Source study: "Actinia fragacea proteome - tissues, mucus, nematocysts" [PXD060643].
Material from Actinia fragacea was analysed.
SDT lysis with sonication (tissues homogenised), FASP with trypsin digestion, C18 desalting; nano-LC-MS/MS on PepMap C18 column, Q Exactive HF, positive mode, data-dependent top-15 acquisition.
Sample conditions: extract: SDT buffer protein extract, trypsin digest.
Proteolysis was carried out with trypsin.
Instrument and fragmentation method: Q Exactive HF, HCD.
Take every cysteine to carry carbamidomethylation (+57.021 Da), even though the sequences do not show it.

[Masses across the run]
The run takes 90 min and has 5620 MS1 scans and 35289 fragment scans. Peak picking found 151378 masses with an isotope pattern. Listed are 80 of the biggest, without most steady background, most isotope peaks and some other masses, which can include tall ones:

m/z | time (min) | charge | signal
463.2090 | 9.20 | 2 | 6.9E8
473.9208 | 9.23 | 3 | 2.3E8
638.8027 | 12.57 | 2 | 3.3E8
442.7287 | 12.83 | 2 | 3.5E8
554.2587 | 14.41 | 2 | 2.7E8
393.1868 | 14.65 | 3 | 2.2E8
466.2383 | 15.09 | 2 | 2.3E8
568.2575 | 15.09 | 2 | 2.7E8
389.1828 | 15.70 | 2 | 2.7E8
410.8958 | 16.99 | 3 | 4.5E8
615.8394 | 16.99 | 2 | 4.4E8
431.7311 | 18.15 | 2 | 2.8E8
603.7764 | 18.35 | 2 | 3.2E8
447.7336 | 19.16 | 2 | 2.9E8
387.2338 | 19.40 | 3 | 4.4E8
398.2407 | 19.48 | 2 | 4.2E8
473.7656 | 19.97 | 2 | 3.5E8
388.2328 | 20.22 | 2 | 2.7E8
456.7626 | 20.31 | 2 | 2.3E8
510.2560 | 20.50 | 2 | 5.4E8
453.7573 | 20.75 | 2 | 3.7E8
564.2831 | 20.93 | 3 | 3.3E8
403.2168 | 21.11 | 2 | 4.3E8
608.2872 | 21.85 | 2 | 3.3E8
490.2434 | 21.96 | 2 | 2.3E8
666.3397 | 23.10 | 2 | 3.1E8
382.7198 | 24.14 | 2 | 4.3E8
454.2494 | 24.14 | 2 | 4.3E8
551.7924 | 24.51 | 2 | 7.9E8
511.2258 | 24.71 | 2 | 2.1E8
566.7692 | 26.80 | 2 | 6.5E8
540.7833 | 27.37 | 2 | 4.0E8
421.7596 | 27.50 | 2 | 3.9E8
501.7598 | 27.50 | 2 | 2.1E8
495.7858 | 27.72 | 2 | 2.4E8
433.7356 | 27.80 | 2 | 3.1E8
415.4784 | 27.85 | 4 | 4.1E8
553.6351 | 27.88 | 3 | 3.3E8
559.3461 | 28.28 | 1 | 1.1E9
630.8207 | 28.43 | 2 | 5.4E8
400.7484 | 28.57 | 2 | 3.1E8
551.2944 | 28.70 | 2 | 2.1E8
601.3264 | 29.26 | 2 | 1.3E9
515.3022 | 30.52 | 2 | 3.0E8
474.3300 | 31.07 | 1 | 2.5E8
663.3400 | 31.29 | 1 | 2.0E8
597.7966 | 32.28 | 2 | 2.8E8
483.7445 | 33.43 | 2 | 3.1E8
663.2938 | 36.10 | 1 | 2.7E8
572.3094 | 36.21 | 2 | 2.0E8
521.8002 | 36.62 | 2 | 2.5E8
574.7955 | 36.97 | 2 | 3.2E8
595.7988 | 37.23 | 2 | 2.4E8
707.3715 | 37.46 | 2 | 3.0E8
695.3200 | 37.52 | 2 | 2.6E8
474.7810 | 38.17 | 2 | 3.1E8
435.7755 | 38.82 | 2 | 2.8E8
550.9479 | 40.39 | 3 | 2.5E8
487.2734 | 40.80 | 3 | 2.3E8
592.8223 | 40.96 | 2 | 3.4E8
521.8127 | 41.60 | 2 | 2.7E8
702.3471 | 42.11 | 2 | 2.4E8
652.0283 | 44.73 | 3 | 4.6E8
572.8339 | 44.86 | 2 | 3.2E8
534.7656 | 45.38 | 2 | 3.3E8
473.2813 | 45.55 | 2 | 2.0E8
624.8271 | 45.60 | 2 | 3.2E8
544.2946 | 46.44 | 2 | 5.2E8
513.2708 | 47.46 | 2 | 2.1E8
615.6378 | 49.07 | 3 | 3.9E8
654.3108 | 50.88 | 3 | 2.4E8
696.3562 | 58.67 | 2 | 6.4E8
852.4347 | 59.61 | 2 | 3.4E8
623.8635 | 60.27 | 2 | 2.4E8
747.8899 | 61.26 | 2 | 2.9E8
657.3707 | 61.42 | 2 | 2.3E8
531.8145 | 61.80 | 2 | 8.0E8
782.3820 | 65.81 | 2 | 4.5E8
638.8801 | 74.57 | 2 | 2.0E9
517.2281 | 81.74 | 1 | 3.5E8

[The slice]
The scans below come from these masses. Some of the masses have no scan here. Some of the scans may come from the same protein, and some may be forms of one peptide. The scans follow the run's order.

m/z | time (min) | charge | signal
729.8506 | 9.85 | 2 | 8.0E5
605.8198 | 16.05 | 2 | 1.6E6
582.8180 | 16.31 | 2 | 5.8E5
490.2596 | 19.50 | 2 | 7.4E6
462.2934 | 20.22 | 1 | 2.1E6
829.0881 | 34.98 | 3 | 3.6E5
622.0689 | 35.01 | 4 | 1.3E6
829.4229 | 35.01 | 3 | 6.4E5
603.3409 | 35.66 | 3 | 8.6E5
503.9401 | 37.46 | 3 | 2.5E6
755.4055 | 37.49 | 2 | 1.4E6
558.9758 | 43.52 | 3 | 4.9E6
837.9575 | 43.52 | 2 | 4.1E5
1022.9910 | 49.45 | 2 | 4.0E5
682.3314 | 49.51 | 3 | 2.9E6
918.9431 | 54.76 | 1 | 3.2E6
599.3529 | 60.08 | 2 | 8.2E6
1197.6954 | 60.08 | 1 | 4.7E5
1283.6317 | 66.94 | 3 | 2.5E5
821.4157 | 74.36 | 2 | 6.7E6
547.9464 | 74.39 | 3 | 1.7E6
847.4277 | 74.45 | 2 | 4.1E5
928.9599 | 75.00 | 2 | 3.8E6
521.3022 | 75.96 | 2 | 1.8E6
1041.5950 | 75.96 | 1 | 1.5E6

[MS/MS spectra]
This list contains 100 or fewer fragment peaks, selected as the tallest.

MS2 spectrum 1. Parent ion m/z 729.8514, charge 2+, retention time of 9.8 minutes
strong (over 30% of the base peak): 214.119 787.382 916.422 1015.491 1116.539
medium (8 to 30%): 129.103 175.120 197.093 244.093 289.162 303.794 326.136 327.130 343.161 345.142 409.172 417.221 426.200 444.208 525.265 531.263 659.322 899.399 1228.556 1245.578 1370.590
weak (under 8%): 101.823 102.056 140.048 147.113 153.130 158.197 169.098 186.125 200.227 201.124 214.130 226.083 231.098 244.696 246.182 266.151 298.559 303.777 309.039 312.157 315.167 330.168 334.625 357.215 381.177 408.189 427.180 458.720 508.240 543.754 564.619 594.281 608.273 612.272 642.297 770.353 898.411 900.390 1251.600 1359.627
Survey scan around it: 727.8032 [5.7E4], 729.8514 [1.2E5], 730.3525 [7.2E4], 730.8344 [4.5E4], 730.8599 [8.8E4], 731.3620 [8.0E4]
Peptide: VNETVEQQNQNR
P(correct): 99%
Source protein: Glutamic acid-rich protein-like (LOC116293607, A0A6P8HPD5, Actinia tenebrosa)
Annotation: y1 175.120; y2 289.162; y3 417.221; y4 531.263; y5 659.322; y6 787.382; y7 916.422; y7++ 458.720; y8 1015.491; y9 1116.539; y10 1245.578; y11 1359.627; b2 214.119; b3 343.161; b4 444.208; y5-NH3 642.297; y6-NH3 770.353; y7-H2O 898.411; y7-NH3 899.399; y10-NH3 1228.556; b2-NH3 197.093; b3-NH3 326.136; b4-H2O 426.200; b4-NH3 427.180; b5-H2O 525.265; a2 186.125; a3 315.167; int. TV 201.124; int. NE-H2O 226.083; int. ET 231.098; int. NE 244.093; int. ETV-H2O 312.157; int. NET-H2O 327.130; int. ETV 330.168; int. NET 345.142; imm(E) 102.056

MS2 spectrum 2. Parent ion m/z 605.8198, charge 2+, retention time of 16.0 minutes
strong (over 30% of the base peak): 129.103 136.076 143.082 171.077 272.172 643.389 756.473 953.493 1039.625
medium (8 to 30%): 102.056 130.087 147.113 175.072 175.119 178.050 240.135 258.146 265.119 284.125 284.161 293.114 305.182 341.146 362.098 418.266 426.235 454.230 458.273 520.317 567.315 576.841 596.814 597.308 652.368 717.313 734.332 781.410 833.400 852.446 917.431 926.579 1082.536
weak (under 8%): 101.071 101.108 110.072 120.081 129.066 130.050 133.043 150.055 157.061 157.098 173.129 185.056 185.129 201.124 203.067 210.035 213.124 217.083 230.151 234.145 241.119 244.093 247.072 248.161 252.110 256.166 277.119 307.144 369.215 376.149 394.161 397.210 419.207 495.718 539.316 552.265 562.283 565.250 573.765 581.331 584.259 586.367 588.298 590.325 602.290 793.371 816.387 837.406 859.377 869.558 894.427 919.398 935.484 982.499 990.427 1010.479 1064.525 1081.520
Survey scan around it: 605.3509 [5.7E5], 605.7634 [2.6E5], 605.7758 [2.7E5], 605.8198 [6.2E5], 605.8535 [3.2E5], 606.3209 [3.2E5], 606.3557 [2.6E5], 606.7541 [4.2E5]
Peptide: KETAEAYLGTK
P(correct): 99%
Source protein: Heat shock cognate 71 kDa protein (LOC116288647, A0A6P8HFH9, Actinia tenebrosa)
Annotation: y1 147.113; y2 248.161; y3 305.182; y4 418.266; y5 581.331; y6 652.368; y7 781.410; y8 852.446; y9 953.493; y10 1082.536; b2 258.146; b7 793.371; b10 1064.525; y1-H2O 129.103; y1-NH3 130.087; y9-H2O 935.484; b2-H2O 240.135; b2-NH3 241.119; b6-NH3++ 307.144; a1 101.108; a2 230.151; p-H2O++ 596.814; p-NH3++ 597.308; imm(E) 102.056; imm(Y) 136.076

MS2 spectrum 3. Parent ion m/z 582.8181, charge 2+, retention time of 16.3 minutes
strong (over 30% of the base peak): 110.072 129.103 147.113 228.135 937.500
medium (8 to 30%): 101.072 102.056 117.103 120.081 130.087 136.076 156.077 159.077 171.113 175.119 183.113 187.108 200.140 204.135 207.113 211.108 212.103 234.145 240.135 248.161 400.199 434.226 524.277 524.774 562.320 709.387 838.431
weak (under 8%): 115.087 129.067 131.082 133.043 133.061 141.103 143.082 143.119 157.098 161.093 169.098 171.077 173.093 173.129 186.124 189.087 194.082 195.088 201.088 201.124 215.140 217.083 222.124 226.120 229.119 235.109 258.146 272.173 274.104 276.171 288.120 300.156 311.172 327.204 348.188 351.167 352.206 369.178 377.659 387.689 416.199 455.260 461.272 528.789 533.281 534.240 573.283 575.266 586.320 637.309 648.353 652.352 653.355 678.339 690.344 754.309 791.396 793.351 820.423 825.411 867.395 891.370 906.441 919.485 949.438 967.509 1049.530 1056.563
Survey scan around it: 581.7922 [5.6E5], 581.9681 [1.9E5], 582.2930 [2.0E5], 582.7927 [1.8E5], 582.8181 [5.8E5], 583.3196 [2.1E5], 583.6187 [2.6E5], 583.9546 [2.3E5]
Peptide: VQVEFKGETK
P(correct): 99%
Source protein: a variant or close relative of Heat shock cognate 71 kDa protein (LOC116288647, A0A6P8HFH9, Actinia tenebrosa)
Annotation: y1 147.113; y2 248.161; y4 434.226; y5 562.320; y6 709.387; y7 838.431; y8 937.500; y9++ 533.281; b2 228.135; b3 327.204; y1-H2O 129.103; y1-NH3 130.087; y7-H2O 820.423; y8-H2O 919.485; y9-H2O++ 524.277; y9-NH3++ 524.774; b2-NH3 211.108; a2 200.140; int. GET 288.120; imm(Q) 101.072; imm(E) 102.056; imm(F) 120.081

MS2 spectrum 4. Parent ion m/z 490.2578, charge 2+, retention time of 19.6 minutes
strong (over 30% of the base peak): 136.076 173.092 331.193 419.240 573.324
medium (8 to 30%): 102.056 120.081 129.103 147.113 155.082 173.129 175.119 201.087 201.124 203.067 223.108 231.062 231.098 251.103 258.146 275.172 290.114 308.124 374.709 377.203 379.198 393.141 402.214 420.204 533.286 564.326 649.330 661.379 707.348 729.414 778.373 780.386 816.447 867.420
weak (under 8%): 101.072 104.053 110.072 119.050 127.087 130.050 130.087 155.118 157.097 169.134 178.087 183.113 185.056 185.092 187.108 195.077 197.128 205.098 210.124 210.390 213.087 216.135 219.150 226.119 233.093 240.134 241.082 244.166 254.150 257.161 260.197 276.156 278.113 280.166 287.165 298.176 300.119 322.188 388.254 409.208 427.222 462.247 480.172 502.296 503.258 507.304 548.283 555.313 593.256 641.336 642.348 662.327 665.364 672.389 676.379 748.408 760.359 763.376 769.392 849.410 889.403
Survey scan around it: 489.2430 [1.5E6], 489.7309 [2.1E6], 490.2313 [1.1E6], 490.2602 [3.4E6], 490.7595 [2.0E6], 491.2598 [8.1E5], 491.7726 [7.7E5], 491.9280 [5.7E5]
Peptide: YSGVPVTEK
P(correct): 99%
Source protein: Glutamic acid-rich protein-like (LOC116293607, A0A6P8HPD5, Actinia tenebrosa)
Annotation: y1 147.113; y2 276.156; y3 377.203; y5 573.324; y5++ 287.165; y6 672.389; y7 729.414; y8 816.447; b2 251.103; b3 308.124; y1-H2O 129.103; y1-NH3 130.087; y2-H2O 258.146; y5-H2O 555.313; b2-H2O 233.093; b3-H2O 290.114; a2 223.108; int. GVP 254.150; int. PVT-H2O 280.166; int. PVT 298.176; int. PVTE 427.222; imm(E) 102.056; imm(Y) 136.076

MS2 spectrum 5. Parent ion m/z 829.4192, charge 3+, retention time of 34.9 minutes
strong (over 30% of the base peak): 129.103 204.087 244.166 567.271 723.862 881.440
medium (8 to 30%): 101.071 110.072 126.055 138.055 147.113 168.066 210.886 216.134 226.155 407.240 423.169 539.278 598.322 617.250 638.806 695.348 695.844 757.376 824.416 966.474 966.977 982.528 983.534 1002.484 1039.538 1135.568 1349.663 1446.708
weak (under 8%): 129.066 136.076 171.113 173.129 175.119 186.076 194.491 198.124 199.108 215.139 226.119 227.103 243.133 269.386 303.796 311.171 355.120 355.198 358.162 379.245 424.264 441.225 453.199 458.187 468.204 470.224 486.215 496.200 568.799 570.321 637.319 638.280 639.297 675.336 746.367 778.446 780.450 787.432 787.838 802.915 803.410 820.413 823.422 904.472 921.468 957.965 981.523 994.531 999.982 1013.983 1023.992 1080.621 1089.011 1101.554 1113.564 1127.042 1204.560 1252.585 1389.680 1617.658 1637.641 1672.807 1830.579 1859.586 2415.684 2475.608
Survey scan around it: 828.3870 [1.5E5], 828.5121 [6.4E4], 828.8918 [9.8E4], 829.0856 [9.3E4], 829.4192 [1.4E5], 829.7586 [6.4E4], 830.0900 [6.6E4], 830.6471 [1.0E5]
Peptide: SKPKEDKPEPPEEIPFTYEPK as its M+1 isotope
P(correct): 90%
Source protein: Glutamic acid-rich protein-like (LOC116293607, A0A6P8HPD5, Actinia tenebrosa)
Annotation: y1 147.113; y2 244.166; y5 637.319; y7 881.440; y7++ 441.225; y8 994.531; y11 1349.663; y11++ 675.336; y12 1446.708; y12++ 723.862; y14 1672.807; y19++ 1135.568; y19+++ 757.376; b2 216.134; b5 570.321; b9 1039.538; b10++ 568.799; b13++ 746.367; b14++ 802.915; y1-H2O 129.103; y2-H2O 226.155; y3-H2O 355.198; y17-H2O++ 1013.983; y19-NH3++ 1127.042; b2-H2O 198.124; b2-NH3 199.108; b17-NH3++ 966.977; p-NH3+++ 823.422; int. EPPE 453.199; int. PKED 470.224; int. PKEDK 598.322; int. PFTYE 638.280; imm(Y) 136.076; b14++ M+1 803.410

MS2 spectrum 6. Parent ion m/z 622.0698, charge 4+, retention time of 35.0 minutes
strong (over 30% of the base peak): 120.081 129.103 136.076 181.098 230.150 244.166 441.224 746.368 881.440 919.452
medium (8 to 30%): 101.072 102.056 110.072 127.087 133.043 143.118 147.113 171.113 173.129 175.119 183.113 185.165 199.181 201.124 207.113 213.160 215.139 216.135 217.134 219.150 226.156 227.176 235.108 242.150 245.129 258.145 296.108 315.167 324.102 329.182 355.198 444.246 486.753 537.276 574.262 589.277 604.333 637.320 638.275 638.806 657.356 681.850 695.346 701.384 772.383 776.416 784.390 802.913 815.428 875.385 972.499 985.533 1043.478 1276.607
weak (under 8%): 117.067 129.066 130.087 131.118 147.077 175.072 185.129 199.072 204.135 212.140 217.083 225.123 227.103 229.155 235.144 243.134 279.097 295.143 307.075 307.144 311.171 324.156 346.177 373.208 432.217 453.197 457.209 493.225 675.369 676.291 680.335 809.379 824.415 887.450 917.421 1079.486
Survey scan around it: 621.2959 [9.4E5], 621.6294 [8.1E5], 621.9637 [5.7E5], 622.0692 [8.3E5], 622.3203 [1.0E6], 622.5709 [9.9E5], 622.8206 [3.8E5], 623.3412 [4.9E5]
Peptide: SKPKEDKPEPPEEIPFTYEPK
P(correct): 90%
Source protein: Glutamic acid-rich protein-like (LOC116293607, A0A6P8HPD5, Actinia tenebrosa)
Annotation: y1 147.113; y2 244.166; y3 373.208; y5 637.320; y6 784.390; y7 881.440; y7++ 441.224; b2 216.135; b12++ 681.850; b13++ 746.368; b14++ 802.913; y1-H2O 129.103; y1-NH3 130.087; y2-H2O 226.156; y3-H2O 355.198; y7-H2O++ 432.217; b4-H2O++ 212.140; int. PEP 324.156; int. PFT 346.177; int. EPPE 453.197; imm(E) 102.056; imm(F) 120.081; imm(Y) 136.076

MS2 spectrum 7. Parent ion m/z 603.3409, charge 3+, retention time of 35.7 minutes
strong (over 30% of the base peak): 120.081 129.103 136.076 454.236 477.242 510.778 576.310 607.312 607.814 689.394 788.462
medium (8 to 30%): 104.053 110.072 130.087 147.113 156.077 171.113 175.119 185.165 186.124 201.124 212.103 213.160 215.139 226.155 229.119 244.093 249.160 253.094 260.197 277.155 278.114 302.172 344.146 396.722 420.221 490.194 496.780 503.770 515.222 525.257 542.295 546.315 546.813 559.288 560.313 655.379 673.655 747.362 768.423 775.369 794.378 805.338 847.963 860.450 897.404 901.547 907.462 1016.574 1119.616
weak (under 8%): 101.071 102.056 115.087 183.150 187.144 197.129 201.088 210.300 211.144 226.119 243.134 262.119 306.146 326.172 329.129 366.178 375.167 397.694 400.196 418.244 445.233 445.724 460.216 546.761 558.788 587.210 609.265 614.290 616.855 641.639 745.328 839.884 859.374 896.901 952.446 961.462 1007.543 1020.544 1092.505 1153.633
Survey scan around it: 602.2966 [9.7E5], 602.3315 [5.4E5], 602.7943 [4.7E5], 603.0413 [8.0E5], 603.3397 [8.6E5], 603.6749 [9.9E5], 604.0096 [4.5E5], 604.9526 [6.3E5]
Peptide: LGKNEIHDIVLVGGSTR
P(correct): 99%
Source protein: Heat shock cognate 71 kDa protein (LOC116288647, A0A6P8HFH9, Actinia tenebrosa)
Annotation: y1 175.119; y4 420.221; y5 477.242; y6 576.310; y7 689.394; y8 788.462; y9 901.547; y10 1016.574; y11 1153.633; y16++ 847.963; b2 171.113; b5 542.295; b6 655.379; b7++ 396.722; b8 907.462; b8++ 454.236; b9 1020.544; b9++ 510.778; b10 1119.616; b10++ 560.313; b11++ 616.855; y5-NH3 460.216; y6-NH3 559.288; b8-H2O++ 445.233; b8-NH3++ 445.724; int. IV-CO 185.165; int. GK 186.124; int. DI-CO 201.124; int. IV 213.160; int. EI-CO 215.139; int. DI 229.119; int. EI 243.134; int. NE 244.093; int. HD 253.094; int. IHD 366.178; imm(E) 102.056; imm(H) 110.072

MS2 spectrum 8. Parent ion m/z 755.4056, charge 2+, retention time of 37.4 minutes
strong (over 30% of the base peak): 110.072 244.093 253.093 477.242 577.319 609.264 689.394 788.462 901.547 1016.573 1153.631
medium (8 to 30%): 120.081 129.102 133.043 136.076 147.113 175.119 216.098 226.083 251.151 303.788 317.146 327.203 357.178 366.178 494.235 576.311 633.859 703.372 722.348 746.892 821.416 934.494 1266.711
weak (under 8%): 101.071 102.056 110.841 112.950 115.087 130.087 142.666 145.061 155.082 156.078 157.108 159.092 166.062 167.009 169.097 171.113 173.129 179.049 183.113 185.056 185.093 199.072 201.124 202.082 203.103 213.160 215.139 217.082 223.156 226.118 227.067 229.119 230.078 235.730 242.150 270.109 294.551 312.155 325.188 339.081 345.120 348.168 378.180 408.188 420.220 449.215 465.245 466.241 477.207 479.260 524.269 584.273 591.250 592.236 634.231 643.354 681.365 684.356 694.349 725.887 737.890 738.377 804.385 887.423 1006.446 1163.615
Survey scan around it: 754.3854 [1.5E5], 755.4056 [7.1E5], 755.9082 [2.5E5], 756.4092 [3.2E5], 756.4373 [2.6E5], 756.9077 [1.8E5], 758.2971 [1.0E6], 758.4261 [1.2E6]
Compared with scan 7, the neutral mass is about 298.20 Da lighter. Recurring here: scan 7's y4, y5, y6, y7, y8, y9, y10 and y11. Moved by the same mass: that scan's b5 to 244.093 (b2 here), b6 to 357.178 (b3 here), b8 to 609.264 (b5 here), b9 to 722.348 (b6 here), b10 to 821.416 (b7 here).
Peptide: NEIHDIVLVGGSTR
P(correct): 99%
Source protein: Heat shock cognate 71 kDa protein (LOC116288647, A0A6P8HFH9, Actinia tenebrosa)
Annotation: y1 175.119; y4 420.220; y5 477.242; y6 576.311; y7 689.394; y8 788.462; y9 901.547; y10 1016.573; y11 1153.631; y11++ 577.319; y12 1266.711; y12++ 633.859; b2 244.093; b3 357.178; b4 494.235; b5 609.264; b6 722.348; b7 821.416; b8 934.494; y1-H2O 157.108; b2-H2O 226.083; b2-NH3 227.067; b4-NH3 477.207; b5-H2O 591.250; b5-NH3 592.236; b7-NH3 804.385; a2 216.098; a4 466.241; a6 694.349; p-NH3++ 746.892; int. GS 145.061; int. DI-CO 201.124; int. GGS 202.082; int. IV 213.160; int. IH-CO 223.156; int. DI 229.119; int. IH 251.151; int. HD 253.093; int. LVGG 327.203; int. IHD 366.178; int. HDIV 465.245; int. IHDI 479.260; imm(E) 102.056; imm(H) 110.072

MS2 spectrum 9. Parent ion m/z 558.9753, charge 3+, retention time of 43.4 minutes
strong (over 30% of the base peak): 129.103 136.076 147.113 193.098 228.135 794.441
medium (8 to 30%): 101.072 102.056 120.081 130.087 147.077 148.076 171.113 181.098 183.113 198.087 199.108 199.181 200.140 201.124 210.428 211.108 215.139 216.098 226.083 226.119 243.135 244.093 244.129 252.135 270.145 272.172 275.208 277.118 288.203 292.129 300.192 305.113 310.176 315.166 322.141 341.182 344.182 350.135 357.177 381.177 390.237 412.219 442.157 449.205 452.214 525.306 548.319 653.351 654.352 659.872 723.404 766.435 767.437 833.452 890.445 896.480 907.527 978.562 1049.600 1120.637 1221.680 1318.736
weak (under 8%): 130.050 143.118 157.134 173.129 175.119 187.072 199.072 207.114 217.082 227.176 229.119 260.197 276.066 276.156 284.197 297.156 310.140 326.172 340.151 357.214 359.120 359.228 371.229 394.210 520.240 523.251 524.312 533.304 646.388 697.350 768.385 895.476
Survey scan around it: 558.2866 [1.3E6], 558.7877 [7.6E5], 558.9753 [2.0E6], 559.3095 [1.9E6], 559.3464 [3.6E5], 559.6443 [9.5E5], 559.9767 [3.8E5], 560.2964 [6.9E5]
Peptide: INEPTAAAIAYGLDKK
P(correct): 99%
Source protein: Heat shock cognate 71 kDa protein (LOC116288647, A0A6P8HFH9, Actinia tenebrosa)
Annotation: y1 147.113; y2 275.208; y3 390.237; y6 723.404; y7 794.441; y8 907.527; y9 978.562; y10 1049.600; y10++ 525.306; y11 1120.637; y12 1221.680; y13 1318.736; y13++ 659.872; b2 228.135; b3 357.177; b7 697.350; b8 768.385; y1-H2O 129.103; y1-NH3 130.087; b2-NH3 211.108; b3-NH3 340.151; a2 200.140; int. TAA-H2O 226.119; int. TAA 244.129; int. PTA-H2O 252.135; int. PTA 270.145; int. AYG 292.129; int. TAAA 315.166; int. PTAA 341.182; int. LDK 357.214; int. PTAAA 412.219; int. YGLD 449.205; imm(E) 102.056; imm(Y) 136.076

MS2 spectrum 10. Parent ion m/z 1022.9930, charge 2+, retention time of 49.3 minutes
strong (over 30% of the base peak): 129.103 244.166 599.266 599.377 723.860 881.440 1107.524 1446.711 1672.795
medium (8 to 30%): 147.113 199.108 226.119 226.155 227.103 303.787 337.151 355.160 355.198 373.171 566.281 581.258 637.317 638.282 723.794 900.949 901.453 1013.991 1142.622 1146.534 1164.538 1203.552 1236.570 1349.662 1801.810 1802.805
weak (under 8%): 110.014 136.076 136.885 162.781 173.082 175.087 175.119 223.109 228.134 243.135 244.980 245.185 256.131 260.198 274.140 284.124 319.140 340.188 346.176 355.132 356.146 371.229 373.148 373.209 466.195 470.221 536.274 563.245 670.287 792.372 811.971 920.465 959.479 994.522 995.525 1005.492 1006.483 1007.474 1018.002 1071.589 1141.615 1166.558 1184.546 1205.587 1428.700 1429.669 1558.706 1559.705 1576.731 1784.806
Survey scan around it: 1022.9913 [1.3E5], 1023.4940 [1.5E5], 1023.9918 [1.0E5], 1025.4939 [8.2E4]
Compared with scan 6, the neutral mass is about 440.28 Da lighter. The peaks in common include that scan's y1, y2, y3, y5 and y7.
Peptide: EDKPEPPEEIPFTYEPK
P(correct): 99%
Source protein: Glutamic acid-rich protein-like (LOC116293607, A0A6P8HPD5, Actinia tenebrosa)
Annotation: y1 147.113; y2 244.166; y3 373.209; y4 536.274; y5 637.317; y7 881.440; y8 994.522; y11 1349.662; y12 1446.711; y12++ 723.860; y15++ 900.949; b3 373.171; b4 470.221; b5 599.266; b10 1164.538; b15 1801.810; y1-H2O 129.103; y2-H2O 226.155; y3-H2O 355.198; y12-H2O 1428.700; b3-H2O 355.160; b3-NH3 356.146; b5-H2O 581.258; b10-H2O 1146.534; b15-NH3 1784.806; p-H2O++ 1013.991; int. PE-CO 199.108; int. PE 227.103; int. EI 243.135; int. EIP 340.188; int. PFT 346.176; int. PPEEI 566.281; int. PFTYE 638.282; imm(Y) 136.076; y15++ M+1 901.453; y8 M+1 995.525; b15 M+1 1802.805

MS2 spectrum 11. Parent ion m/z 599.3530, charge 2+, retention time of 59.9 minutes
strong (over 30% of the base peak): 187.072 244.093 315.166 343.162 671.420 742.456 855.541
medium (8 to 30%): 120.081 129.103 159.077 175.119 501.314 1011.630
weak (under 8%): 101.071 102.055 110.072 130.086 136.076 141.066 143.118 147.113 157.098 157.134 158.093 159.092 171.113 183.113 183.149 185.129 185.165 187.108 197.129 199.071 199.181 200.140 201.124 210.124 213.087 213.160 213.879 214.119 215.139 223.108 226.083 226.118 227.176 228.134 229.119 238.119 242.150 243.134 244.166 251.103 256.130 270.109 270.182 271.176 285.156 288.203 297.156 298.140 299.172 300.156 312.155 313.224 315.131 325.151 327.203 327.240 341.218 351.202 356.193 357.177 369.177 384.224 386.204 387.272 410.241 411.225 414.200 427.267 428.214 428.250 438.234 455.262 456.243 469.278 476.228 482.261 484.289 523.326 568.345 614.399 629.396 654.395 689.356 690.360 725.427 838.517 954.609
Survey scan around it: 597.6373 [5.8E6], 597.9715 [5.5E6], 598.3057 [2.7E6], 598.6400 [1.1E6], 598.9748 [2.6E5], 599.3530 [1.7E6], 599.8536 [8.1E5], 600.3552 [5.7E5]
Peptide: DAGVIAGINVLR
P(correct): 99%
Source protein: Heat shock cognate 71 kDa protein (LOC116288647, A0A6P8HFH9, Actinia tenebrosa)
Annotation: y1 175.119; y2 288.203; y3 387.272; y4 501.314; y5 614.399; y6 671.420; y7 742.456; y8 855.541; y9 954.609; y10 1011.630; b2 187.072; b3 244.093; b4 343.162; b5 456.243; y1-NH3 158.093; y2-NH3 271.176; y4-NH3 484.289; y6-NH3 654.395; y7-NH3 725.427; y8-NH3 838.517; b3-H2O 226.083; b4-H2O 325.151; b5-H2O 438.234; a2 159.077; a4 315.166; a5 428.250; int. GV-CO 129.103; int. GI-CO 143.118; int. GV 157.098; int. IA-CO 157.134; int. GI 171.113; int. IA 185.129; int. VI-CO 185.165; int. IN-CO 200.140; int. VI 213.160; int. NV 214.119; int. IN 228.134; int. IAG 242.150; int. GVI 270.182; int. GIN 285.156; int. INV 327.203; int. AGVI 341.218; int. AGIN 356.193; int. GINV 384.224

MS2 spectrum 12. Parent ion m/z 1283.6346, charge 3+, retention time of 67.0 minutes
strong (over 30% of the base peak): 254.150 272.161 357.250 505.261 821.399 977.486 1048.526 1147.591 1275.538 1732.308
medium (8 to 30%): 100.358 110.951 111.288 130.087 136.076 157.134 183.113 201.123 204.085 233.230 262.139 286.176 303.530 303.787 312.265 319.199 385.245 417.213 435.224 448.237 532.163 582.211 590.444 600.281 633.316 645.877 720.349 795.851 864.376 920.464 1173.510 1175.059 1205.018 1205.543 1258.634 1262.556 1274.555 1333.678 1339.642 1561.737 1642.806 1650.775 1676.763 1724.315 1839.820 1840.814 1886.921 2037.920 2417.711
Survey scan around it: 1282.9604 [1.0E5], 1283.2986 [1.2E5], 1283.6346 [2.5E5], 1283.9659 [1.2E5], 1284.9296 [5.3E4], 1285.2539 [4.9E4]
Peptide: LSAIYGGTYMLDKPVEGIVYDDN[Deamidated]GQVAGVTSQGETAK as its M+1 isotope
P(correct): 70%
Alternative assignments: LSAIYGGTYMLDKPVEGIVYDDNGQVAGVTSQGETAK as its M+2 isotope - 15%
Source protein: Rab GDP dissociation inhibitor (LOC116301660, A0A6P8IIN4, Actinia tenebrosa)
Annotation (best match): y3 319.199; y4 448.237; y5 505.261; y6 633.316; y7 720.349; y8 821.399; y9 920.464; y10 977.486; y11 1048.526; y12 1147.591; y18 1840.814; y26++ 1339.642; y32++ 1650.775; y33++ 1732.308; b2 201.123; b3 272.161; b4 385.245; y1-NH3 130.087; y13-NH3 1258.634; b2-H2O 183.113; b3-H2O 254.150; a4 357.250; int. SAIY 435.224; imm(Y) 136.076

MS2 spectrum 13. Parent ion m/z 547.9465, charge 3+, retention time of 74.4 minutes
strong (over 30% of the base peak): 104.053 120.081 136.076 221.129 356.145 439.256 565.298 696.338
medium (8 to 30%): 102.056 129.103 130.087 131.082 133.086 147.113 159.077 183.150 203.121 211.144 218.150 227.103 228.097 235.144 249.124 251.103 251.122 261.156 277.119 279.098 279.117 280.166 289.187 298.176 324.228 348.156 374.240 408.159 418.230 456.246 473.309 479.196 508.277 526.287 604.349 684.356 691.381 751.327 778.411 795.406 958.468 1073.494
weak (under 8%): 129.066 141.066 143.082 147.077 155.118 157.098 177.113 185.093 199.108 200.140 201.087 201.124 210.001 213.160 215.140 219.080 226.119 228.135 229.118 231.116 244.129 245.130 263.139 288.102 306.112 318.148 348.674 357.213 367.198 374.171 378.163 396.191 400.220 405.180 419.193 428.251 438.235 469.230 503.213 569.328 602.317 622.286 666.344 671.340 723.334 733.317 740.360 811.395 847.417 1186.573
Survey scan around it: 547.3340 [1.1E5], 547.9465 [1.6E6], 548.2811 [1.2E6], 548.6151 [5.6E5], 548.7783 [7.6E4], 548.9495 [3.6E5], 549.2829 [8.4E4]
Peptide: TFFPEEISSMVLNK
P(correct): 99%
Source protein: a variant or close relative of Heat shock cognate 71 kDa protein (LOC116288647, A0A6P8HFH9, Actinia tenebrosa)
Annotation: y1 147.113; y2 261.156; y2++ 131.082; y3 374.240; y4 473.309; y5 604.349; y6 691.381; y7 778.411; b2 249.124; b3 396.191; b5 622.286; b6 751.327; y1-H2O 129.103; y1-NH3 130.087; y2-NH3 244.129; y3-NH3 357.213; b2-H2O 231.116; b6-H2O 733.317; a2 221.129; a6 723.334; int. SSM-H2O 288.102; int. SSM 306.112; int. SMV 318.148; int. PEE 356.145; int. FPE 374.171; int. SSMV 405.180; int. ISSM 419.193; int. PEEI 469.230; int. FPEE 503.213; imm(E) 102.056; imm(M) 104.053; imm(F) 120.081

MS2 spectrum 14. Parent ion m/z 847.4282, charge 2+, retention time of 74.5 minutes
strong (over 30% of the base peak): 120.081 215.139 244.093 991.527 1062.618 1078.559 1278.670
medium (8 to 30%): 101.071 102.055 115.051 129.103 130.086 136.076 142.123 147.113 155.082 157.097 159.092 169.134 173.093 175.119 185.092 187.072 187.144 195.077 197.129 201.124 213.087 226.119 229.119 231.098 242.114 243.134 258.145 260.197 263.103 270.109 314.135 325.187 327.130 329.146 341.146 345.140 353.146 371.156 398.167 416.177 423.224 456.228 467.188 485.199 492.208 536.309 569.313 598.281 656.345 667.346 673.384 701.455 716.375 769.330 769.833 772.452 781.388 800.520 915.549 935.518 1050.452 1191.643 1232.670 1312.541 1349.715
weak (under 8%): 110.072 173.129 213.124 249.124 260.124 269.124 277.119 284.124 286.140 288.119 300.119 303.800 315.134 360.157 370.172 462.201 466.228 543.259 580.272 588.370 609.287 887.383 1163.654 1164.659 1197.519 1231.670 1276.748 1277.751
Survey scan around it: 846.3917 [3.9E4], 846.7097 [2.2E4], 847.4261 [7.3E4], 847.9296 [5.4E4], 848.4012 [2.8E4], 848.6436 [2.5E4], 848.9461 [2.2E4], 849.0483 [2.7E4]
Peptide: GGETASLSPLNMLFEK
P(correct): 99%
Source protein: Rab GDP dissociation inhibitor (LOC116301660, A0A6P8IIN4, Actinia tenebrosa)
Annotation: y1 147.113; y3 423.224; y4 536.309; y5 667.346; y6 781.388; y8 991.527; y9 1078.559; y10 1191.643; y11 1278.670; y12 1349.715; b2 115.051; b3 244.093; b4 345.140; b5 416.177; y1-H2O 129.103; y1-NH3 130.086; y2-H2O 258.145; b4-H2O 327.130; b5-H2O 398.167; b6-H2O 485.199; b7-H2O 598.281; int. TA-H2O 155.082; int. SP-CO 157.097; int. TA 173.093; int. SL-CO 173.129; int. SP 185.092; int. GE 187.072; int. SL 201.124; int. ET-H2O 213.087; int. ET 231.098; int. TAS-H2O 242.114; int. FE-CO 249.124; int. TAS 260.124; int. GET-H2O 270.109; int. FE 277.119; int. GET 288.119; int. PLN 325.187; int. PLNM 456.228; int. PLNML 569.313; int. PLNMLF 716.375; imm(E) 102.055; imm(F) 120.081

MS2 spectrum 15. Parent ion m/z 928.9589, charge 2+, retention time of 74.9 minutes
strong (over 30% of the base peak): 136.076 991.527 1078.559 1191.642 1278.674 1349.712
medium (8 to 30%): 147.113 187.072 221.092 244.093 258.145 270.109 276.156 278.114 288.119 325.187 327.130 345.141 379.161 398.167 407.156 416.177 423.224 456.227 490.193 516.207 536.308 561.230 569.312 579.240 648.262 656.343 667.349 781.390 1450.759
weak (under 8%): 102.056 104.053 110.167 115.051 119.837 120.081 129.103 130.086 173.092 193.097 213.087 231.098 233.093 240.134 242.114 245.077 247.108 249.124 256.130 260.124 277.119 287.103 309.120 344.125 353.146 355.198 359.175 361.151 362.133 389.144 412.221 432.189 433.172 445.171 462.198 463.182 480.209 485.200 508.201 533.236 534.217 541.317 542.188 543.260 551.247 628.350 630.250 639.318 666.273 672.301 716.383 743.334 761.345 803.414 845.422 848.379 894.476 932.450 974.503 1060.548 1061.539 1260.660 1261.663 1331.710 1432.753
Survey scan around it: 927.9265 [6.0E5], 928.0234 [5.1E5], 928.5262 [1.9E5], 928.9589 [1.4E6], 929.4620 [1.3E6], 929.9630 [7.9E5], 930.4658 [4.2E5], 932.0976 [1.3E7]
Compared with scan 14, the neutral mass is about 163.06 Da heavier. Shared peaks include that scan's y4, y5, y6, y8, y9, y10, y11 and y12. Shifted by that mass: scan 14's b2 to 278.114 (b3 here), b3 to 407.156 (b4 here), b4 to 508.201 (b5 here), b5 to 579.240 (b6 here).
Peptide: YGGETASLSPLNMLFEK
P(correct): 99%
Source protein: Rab GDP dissociation inhibitor (LOC116301660, A0A6P8IIN4, Actinia tenebrosa)
Annotation: y1 147.113; y2 276.156; y3 423.224; y4 536.308; y5 667.349; y6 781.390; y7 894.476; y8 991.527; y9 1078.559; y10 1191.642; y11 1278.674; y12 1349.712; y13 1450.759; b2 221.092; b3 278.114; b4 407.156; b5 508.201; b6 579.240; b7 666.273; y1-H2O 129.103; y1-NH3 130.086; y2-H2O 258.145; y8-NH3 974.503; y9-H2O 1060.548; y9-NH3 1061.539; y11-H2O 1260.660; y12-H2O 1331.710; y13-H2O 1432.753; b4-H2O 389.144; b5-H2O 490.193; b6-H2O 561.230; b7-H2O 648.262; b8-H2O 761.345; b9-H2O 848.379; a2 193.097; a4 379.161; a5 480.209; a6 551.247; int. GG 115.051; int. TA 173.092; int. GE 187.072; int. ET-H2O 213.087; int. ET 231.098; int. TAS-H2O 242.114; int. GGE 244.093; int. FE-CO 249.124; int. TAS 260.124; int. GET-H2O 270.109; int. FE 277.119; int. GET 288.119; int. PLN 325.187; int. GGET 345.141; int. LNM 359.175; int. SPLN 412.221; int. PLNM 456.227; int. PLNML 569.312; int. PLNMLF 716.383; imm(E) 102.056; imm(M) 104.053; imm(F) 120.081; imm(Y) 136.076; y11-H2O M+1 1261.663

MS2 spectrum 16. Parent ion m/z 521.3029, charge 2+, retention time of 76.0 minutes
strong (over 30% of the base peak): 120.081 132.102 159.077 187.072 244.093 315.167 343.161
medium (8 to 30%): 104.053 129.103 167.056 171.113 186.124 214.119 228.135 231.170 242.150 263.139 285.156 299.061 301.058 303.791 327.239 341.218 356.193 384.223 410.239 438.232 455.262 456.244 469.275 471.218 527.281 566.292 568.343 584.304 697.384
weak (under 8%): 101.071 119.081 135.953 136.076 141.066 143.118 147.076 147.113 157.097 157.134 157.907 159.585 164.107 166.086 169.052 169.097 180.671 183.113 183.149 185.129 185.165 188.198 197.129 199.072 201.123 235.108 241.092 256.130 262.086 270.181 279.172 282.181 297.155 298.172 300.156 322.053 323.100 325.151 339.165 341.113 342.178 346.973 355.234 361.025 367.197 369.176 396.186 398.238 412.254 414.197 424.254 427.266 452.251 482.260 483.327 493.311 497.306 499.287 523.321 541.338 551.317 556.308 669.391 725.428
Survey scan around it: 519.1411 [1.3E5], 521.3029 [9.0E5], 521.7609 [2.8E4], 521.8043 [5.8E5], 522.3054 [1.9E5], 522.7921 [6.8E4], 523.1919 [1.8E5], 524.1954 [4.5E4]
Relative to scan 11, the neutral mass is about 156.10 Da lighter. Shared peaks include that scan's b2, b3, b4 and b5. Moved by the same mass: scan 11's y2 to 132.102 (y1 here), y3 to 231.170 (y2 here).
Peptide: DAGVIAGINVL
P(correct): 99%
Source protein: Heat shock cognate 71 kDa protein (LOC116288647, A0A6P8HFH9, Actinia tenebrosa)
Annotation: y1 132.102; y2 231.170; b2 187.072; b3 244.093; b4 343.161; b5 456.244; b6 527.281; b7 584.304; b8 697.384; b4-H2O 325.151; b5-H2O 438.232; b7-H2O 566.292; a2 159.077; a4 315.167; a6 499.287; a7 556.308; a8 669.391; int. AGV 228.135; int. IAG 242.150; int. GVI 270.181; int. GIN 285.156; int. AGVI 341.218; int. IAGI 355.234; int. AGIN 356.193; int. GINV 384.223

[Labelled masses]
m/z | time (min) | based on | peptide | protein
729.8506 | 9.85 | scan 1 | VNETVEQQNQNR | Glutamic acid-rich protein-like (A0A6P8HPD5)
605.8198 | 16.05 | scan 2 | KETAEAYLGTK | Heat shock cognate 71 kDa protein (A0A6P8HFH9)
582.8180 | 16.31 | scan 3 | VQVEFKGETK | a variant or close relative of Heat shock cognate 71 kDa protein (A0A6P8HFH9)
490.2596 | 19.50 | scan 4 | YSGVPVTEK | Glutamic acid-rich protein-like (A0A6P8HPD5)
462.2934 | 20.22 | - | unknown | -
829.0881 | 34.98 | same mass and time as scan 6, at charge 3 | SKPKEDKPEPPEEIPFTYEPK | Glutamic acid-rich protein-like (A0A6P8HPD5)
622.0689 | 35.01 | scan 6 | SKPKEDKPEPPEEIPFTYEPK | Glutamic acid-rich protein-like (A0A6P8HPD5)
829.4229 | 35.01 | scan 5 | SKPKEDKPEPPEEIPFTYEPK as its M+1 isotope | Glutamic acid-rich protein-like (A0A6P8HPD5)
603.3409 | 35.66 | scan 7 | LGKNEIHDIVLVGGSTR | Heat shock cognate 71 kDa protein (A0A6P8HFH9)
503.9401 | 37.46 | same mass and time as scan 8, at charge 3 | NEIHDIVLVGGSTR | Heat shock cognate 71 kDa protein (A0A6P8HFH9)
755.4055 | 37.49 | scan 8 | NEIHDIVLVGGSTR | Heat shock cognate 71 kDa protein (A0A6P8HFH9)
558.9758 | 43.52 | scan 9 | INEPTAAAIAYGLDKK | Heat shock cognate 71 kDa protein (A0A6P8HFH9)
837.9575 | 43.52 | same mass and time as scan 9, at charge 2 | INEPTAAAIAYGLDKK | Heat shock cognate 71 kDa protein (A0A6P8HFH9)
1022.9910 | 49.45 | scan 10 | EDKPEPPEEIPFTYEPK | Glutamic acid-rich protein-like (A0A6P8HPD5)
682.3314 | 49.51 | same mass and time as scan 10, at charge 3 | EDKPEPPEEIPFTYEPK | Glutamic acid-rich protein-like (A0A6P8HPD5)
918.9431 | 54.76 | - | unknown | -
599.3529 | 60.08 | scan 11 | DAGVIAGINVLR | Heat shock cognate 71 kDa protein (A0A6P8HFH9)
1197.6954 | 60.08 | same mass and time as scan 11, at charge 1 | DAGVIAGINVLR | Heat shock cognate 71 kDa protein (A0A6P8HFH9)
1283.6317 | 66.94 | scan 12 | LSAIYGGTYMLDKPVEGIVYDDN[Deamidated]GQVAGVTSQGETAK as its M+1 isotope (uncertain) | Rab GDP dissociation inhibitor (A0A6P8IIN4)
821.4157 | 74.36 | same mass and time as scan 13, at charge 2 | TFFPEEISSMVLNK | a variant or close relative of Heat shock cognate 71 kDa protein (A0A6P8HFH9)
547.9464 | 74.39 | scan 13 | TFFPEEISSMVLNK | a variant or close relative of Heat shock cognate 71 kDa protein (A0A6P8HFH9)
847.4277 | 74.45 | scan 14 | GGETASLSPLNMLFEK | Rab GDP dissociation inhibitor (A0A6P8IIN4)
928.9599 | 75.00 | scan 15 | YGGETASLSPLNMLFEK | Rab GDP dissociation inhibitor (A0A6P8IIN4)
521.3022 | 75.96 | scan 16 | DAGVIAGINVL | Heat shock cognate 71 kDa protein (A0A6P8HFH9)
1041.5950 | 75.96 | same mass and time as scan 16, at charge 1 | DAGVIAGINVL | Heat shock cognate 71 kDa protein (A0A6P8HFH9)

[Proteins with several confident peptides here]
- Scans 1, 4, 5, 6 and 10: 4 peptides of Glutamic acid-rich protein-like (LOC116293607, A0A6P8HPD5, Actinia tenebrosa). These scans cover residues 442-462, 469-477 and 660-671 of its 693 residues.
- Scans 2, 3, 7, 8, 9, 11, 13 and 16: 8 peptides of Heat shock cognate 71 kDa protein (LOC116288647, A0A6P8HFH9, Actinia tenebrosa) or of its close relatives.
- Scans 12, 14 and 15: 3 peptides of Rab GDP dissociation inhibitor (LOC116301660, A0A6P8IIN4, Actinia tenebrosa). These scans cover residues 39-55 and 240-276 of its 442 residues.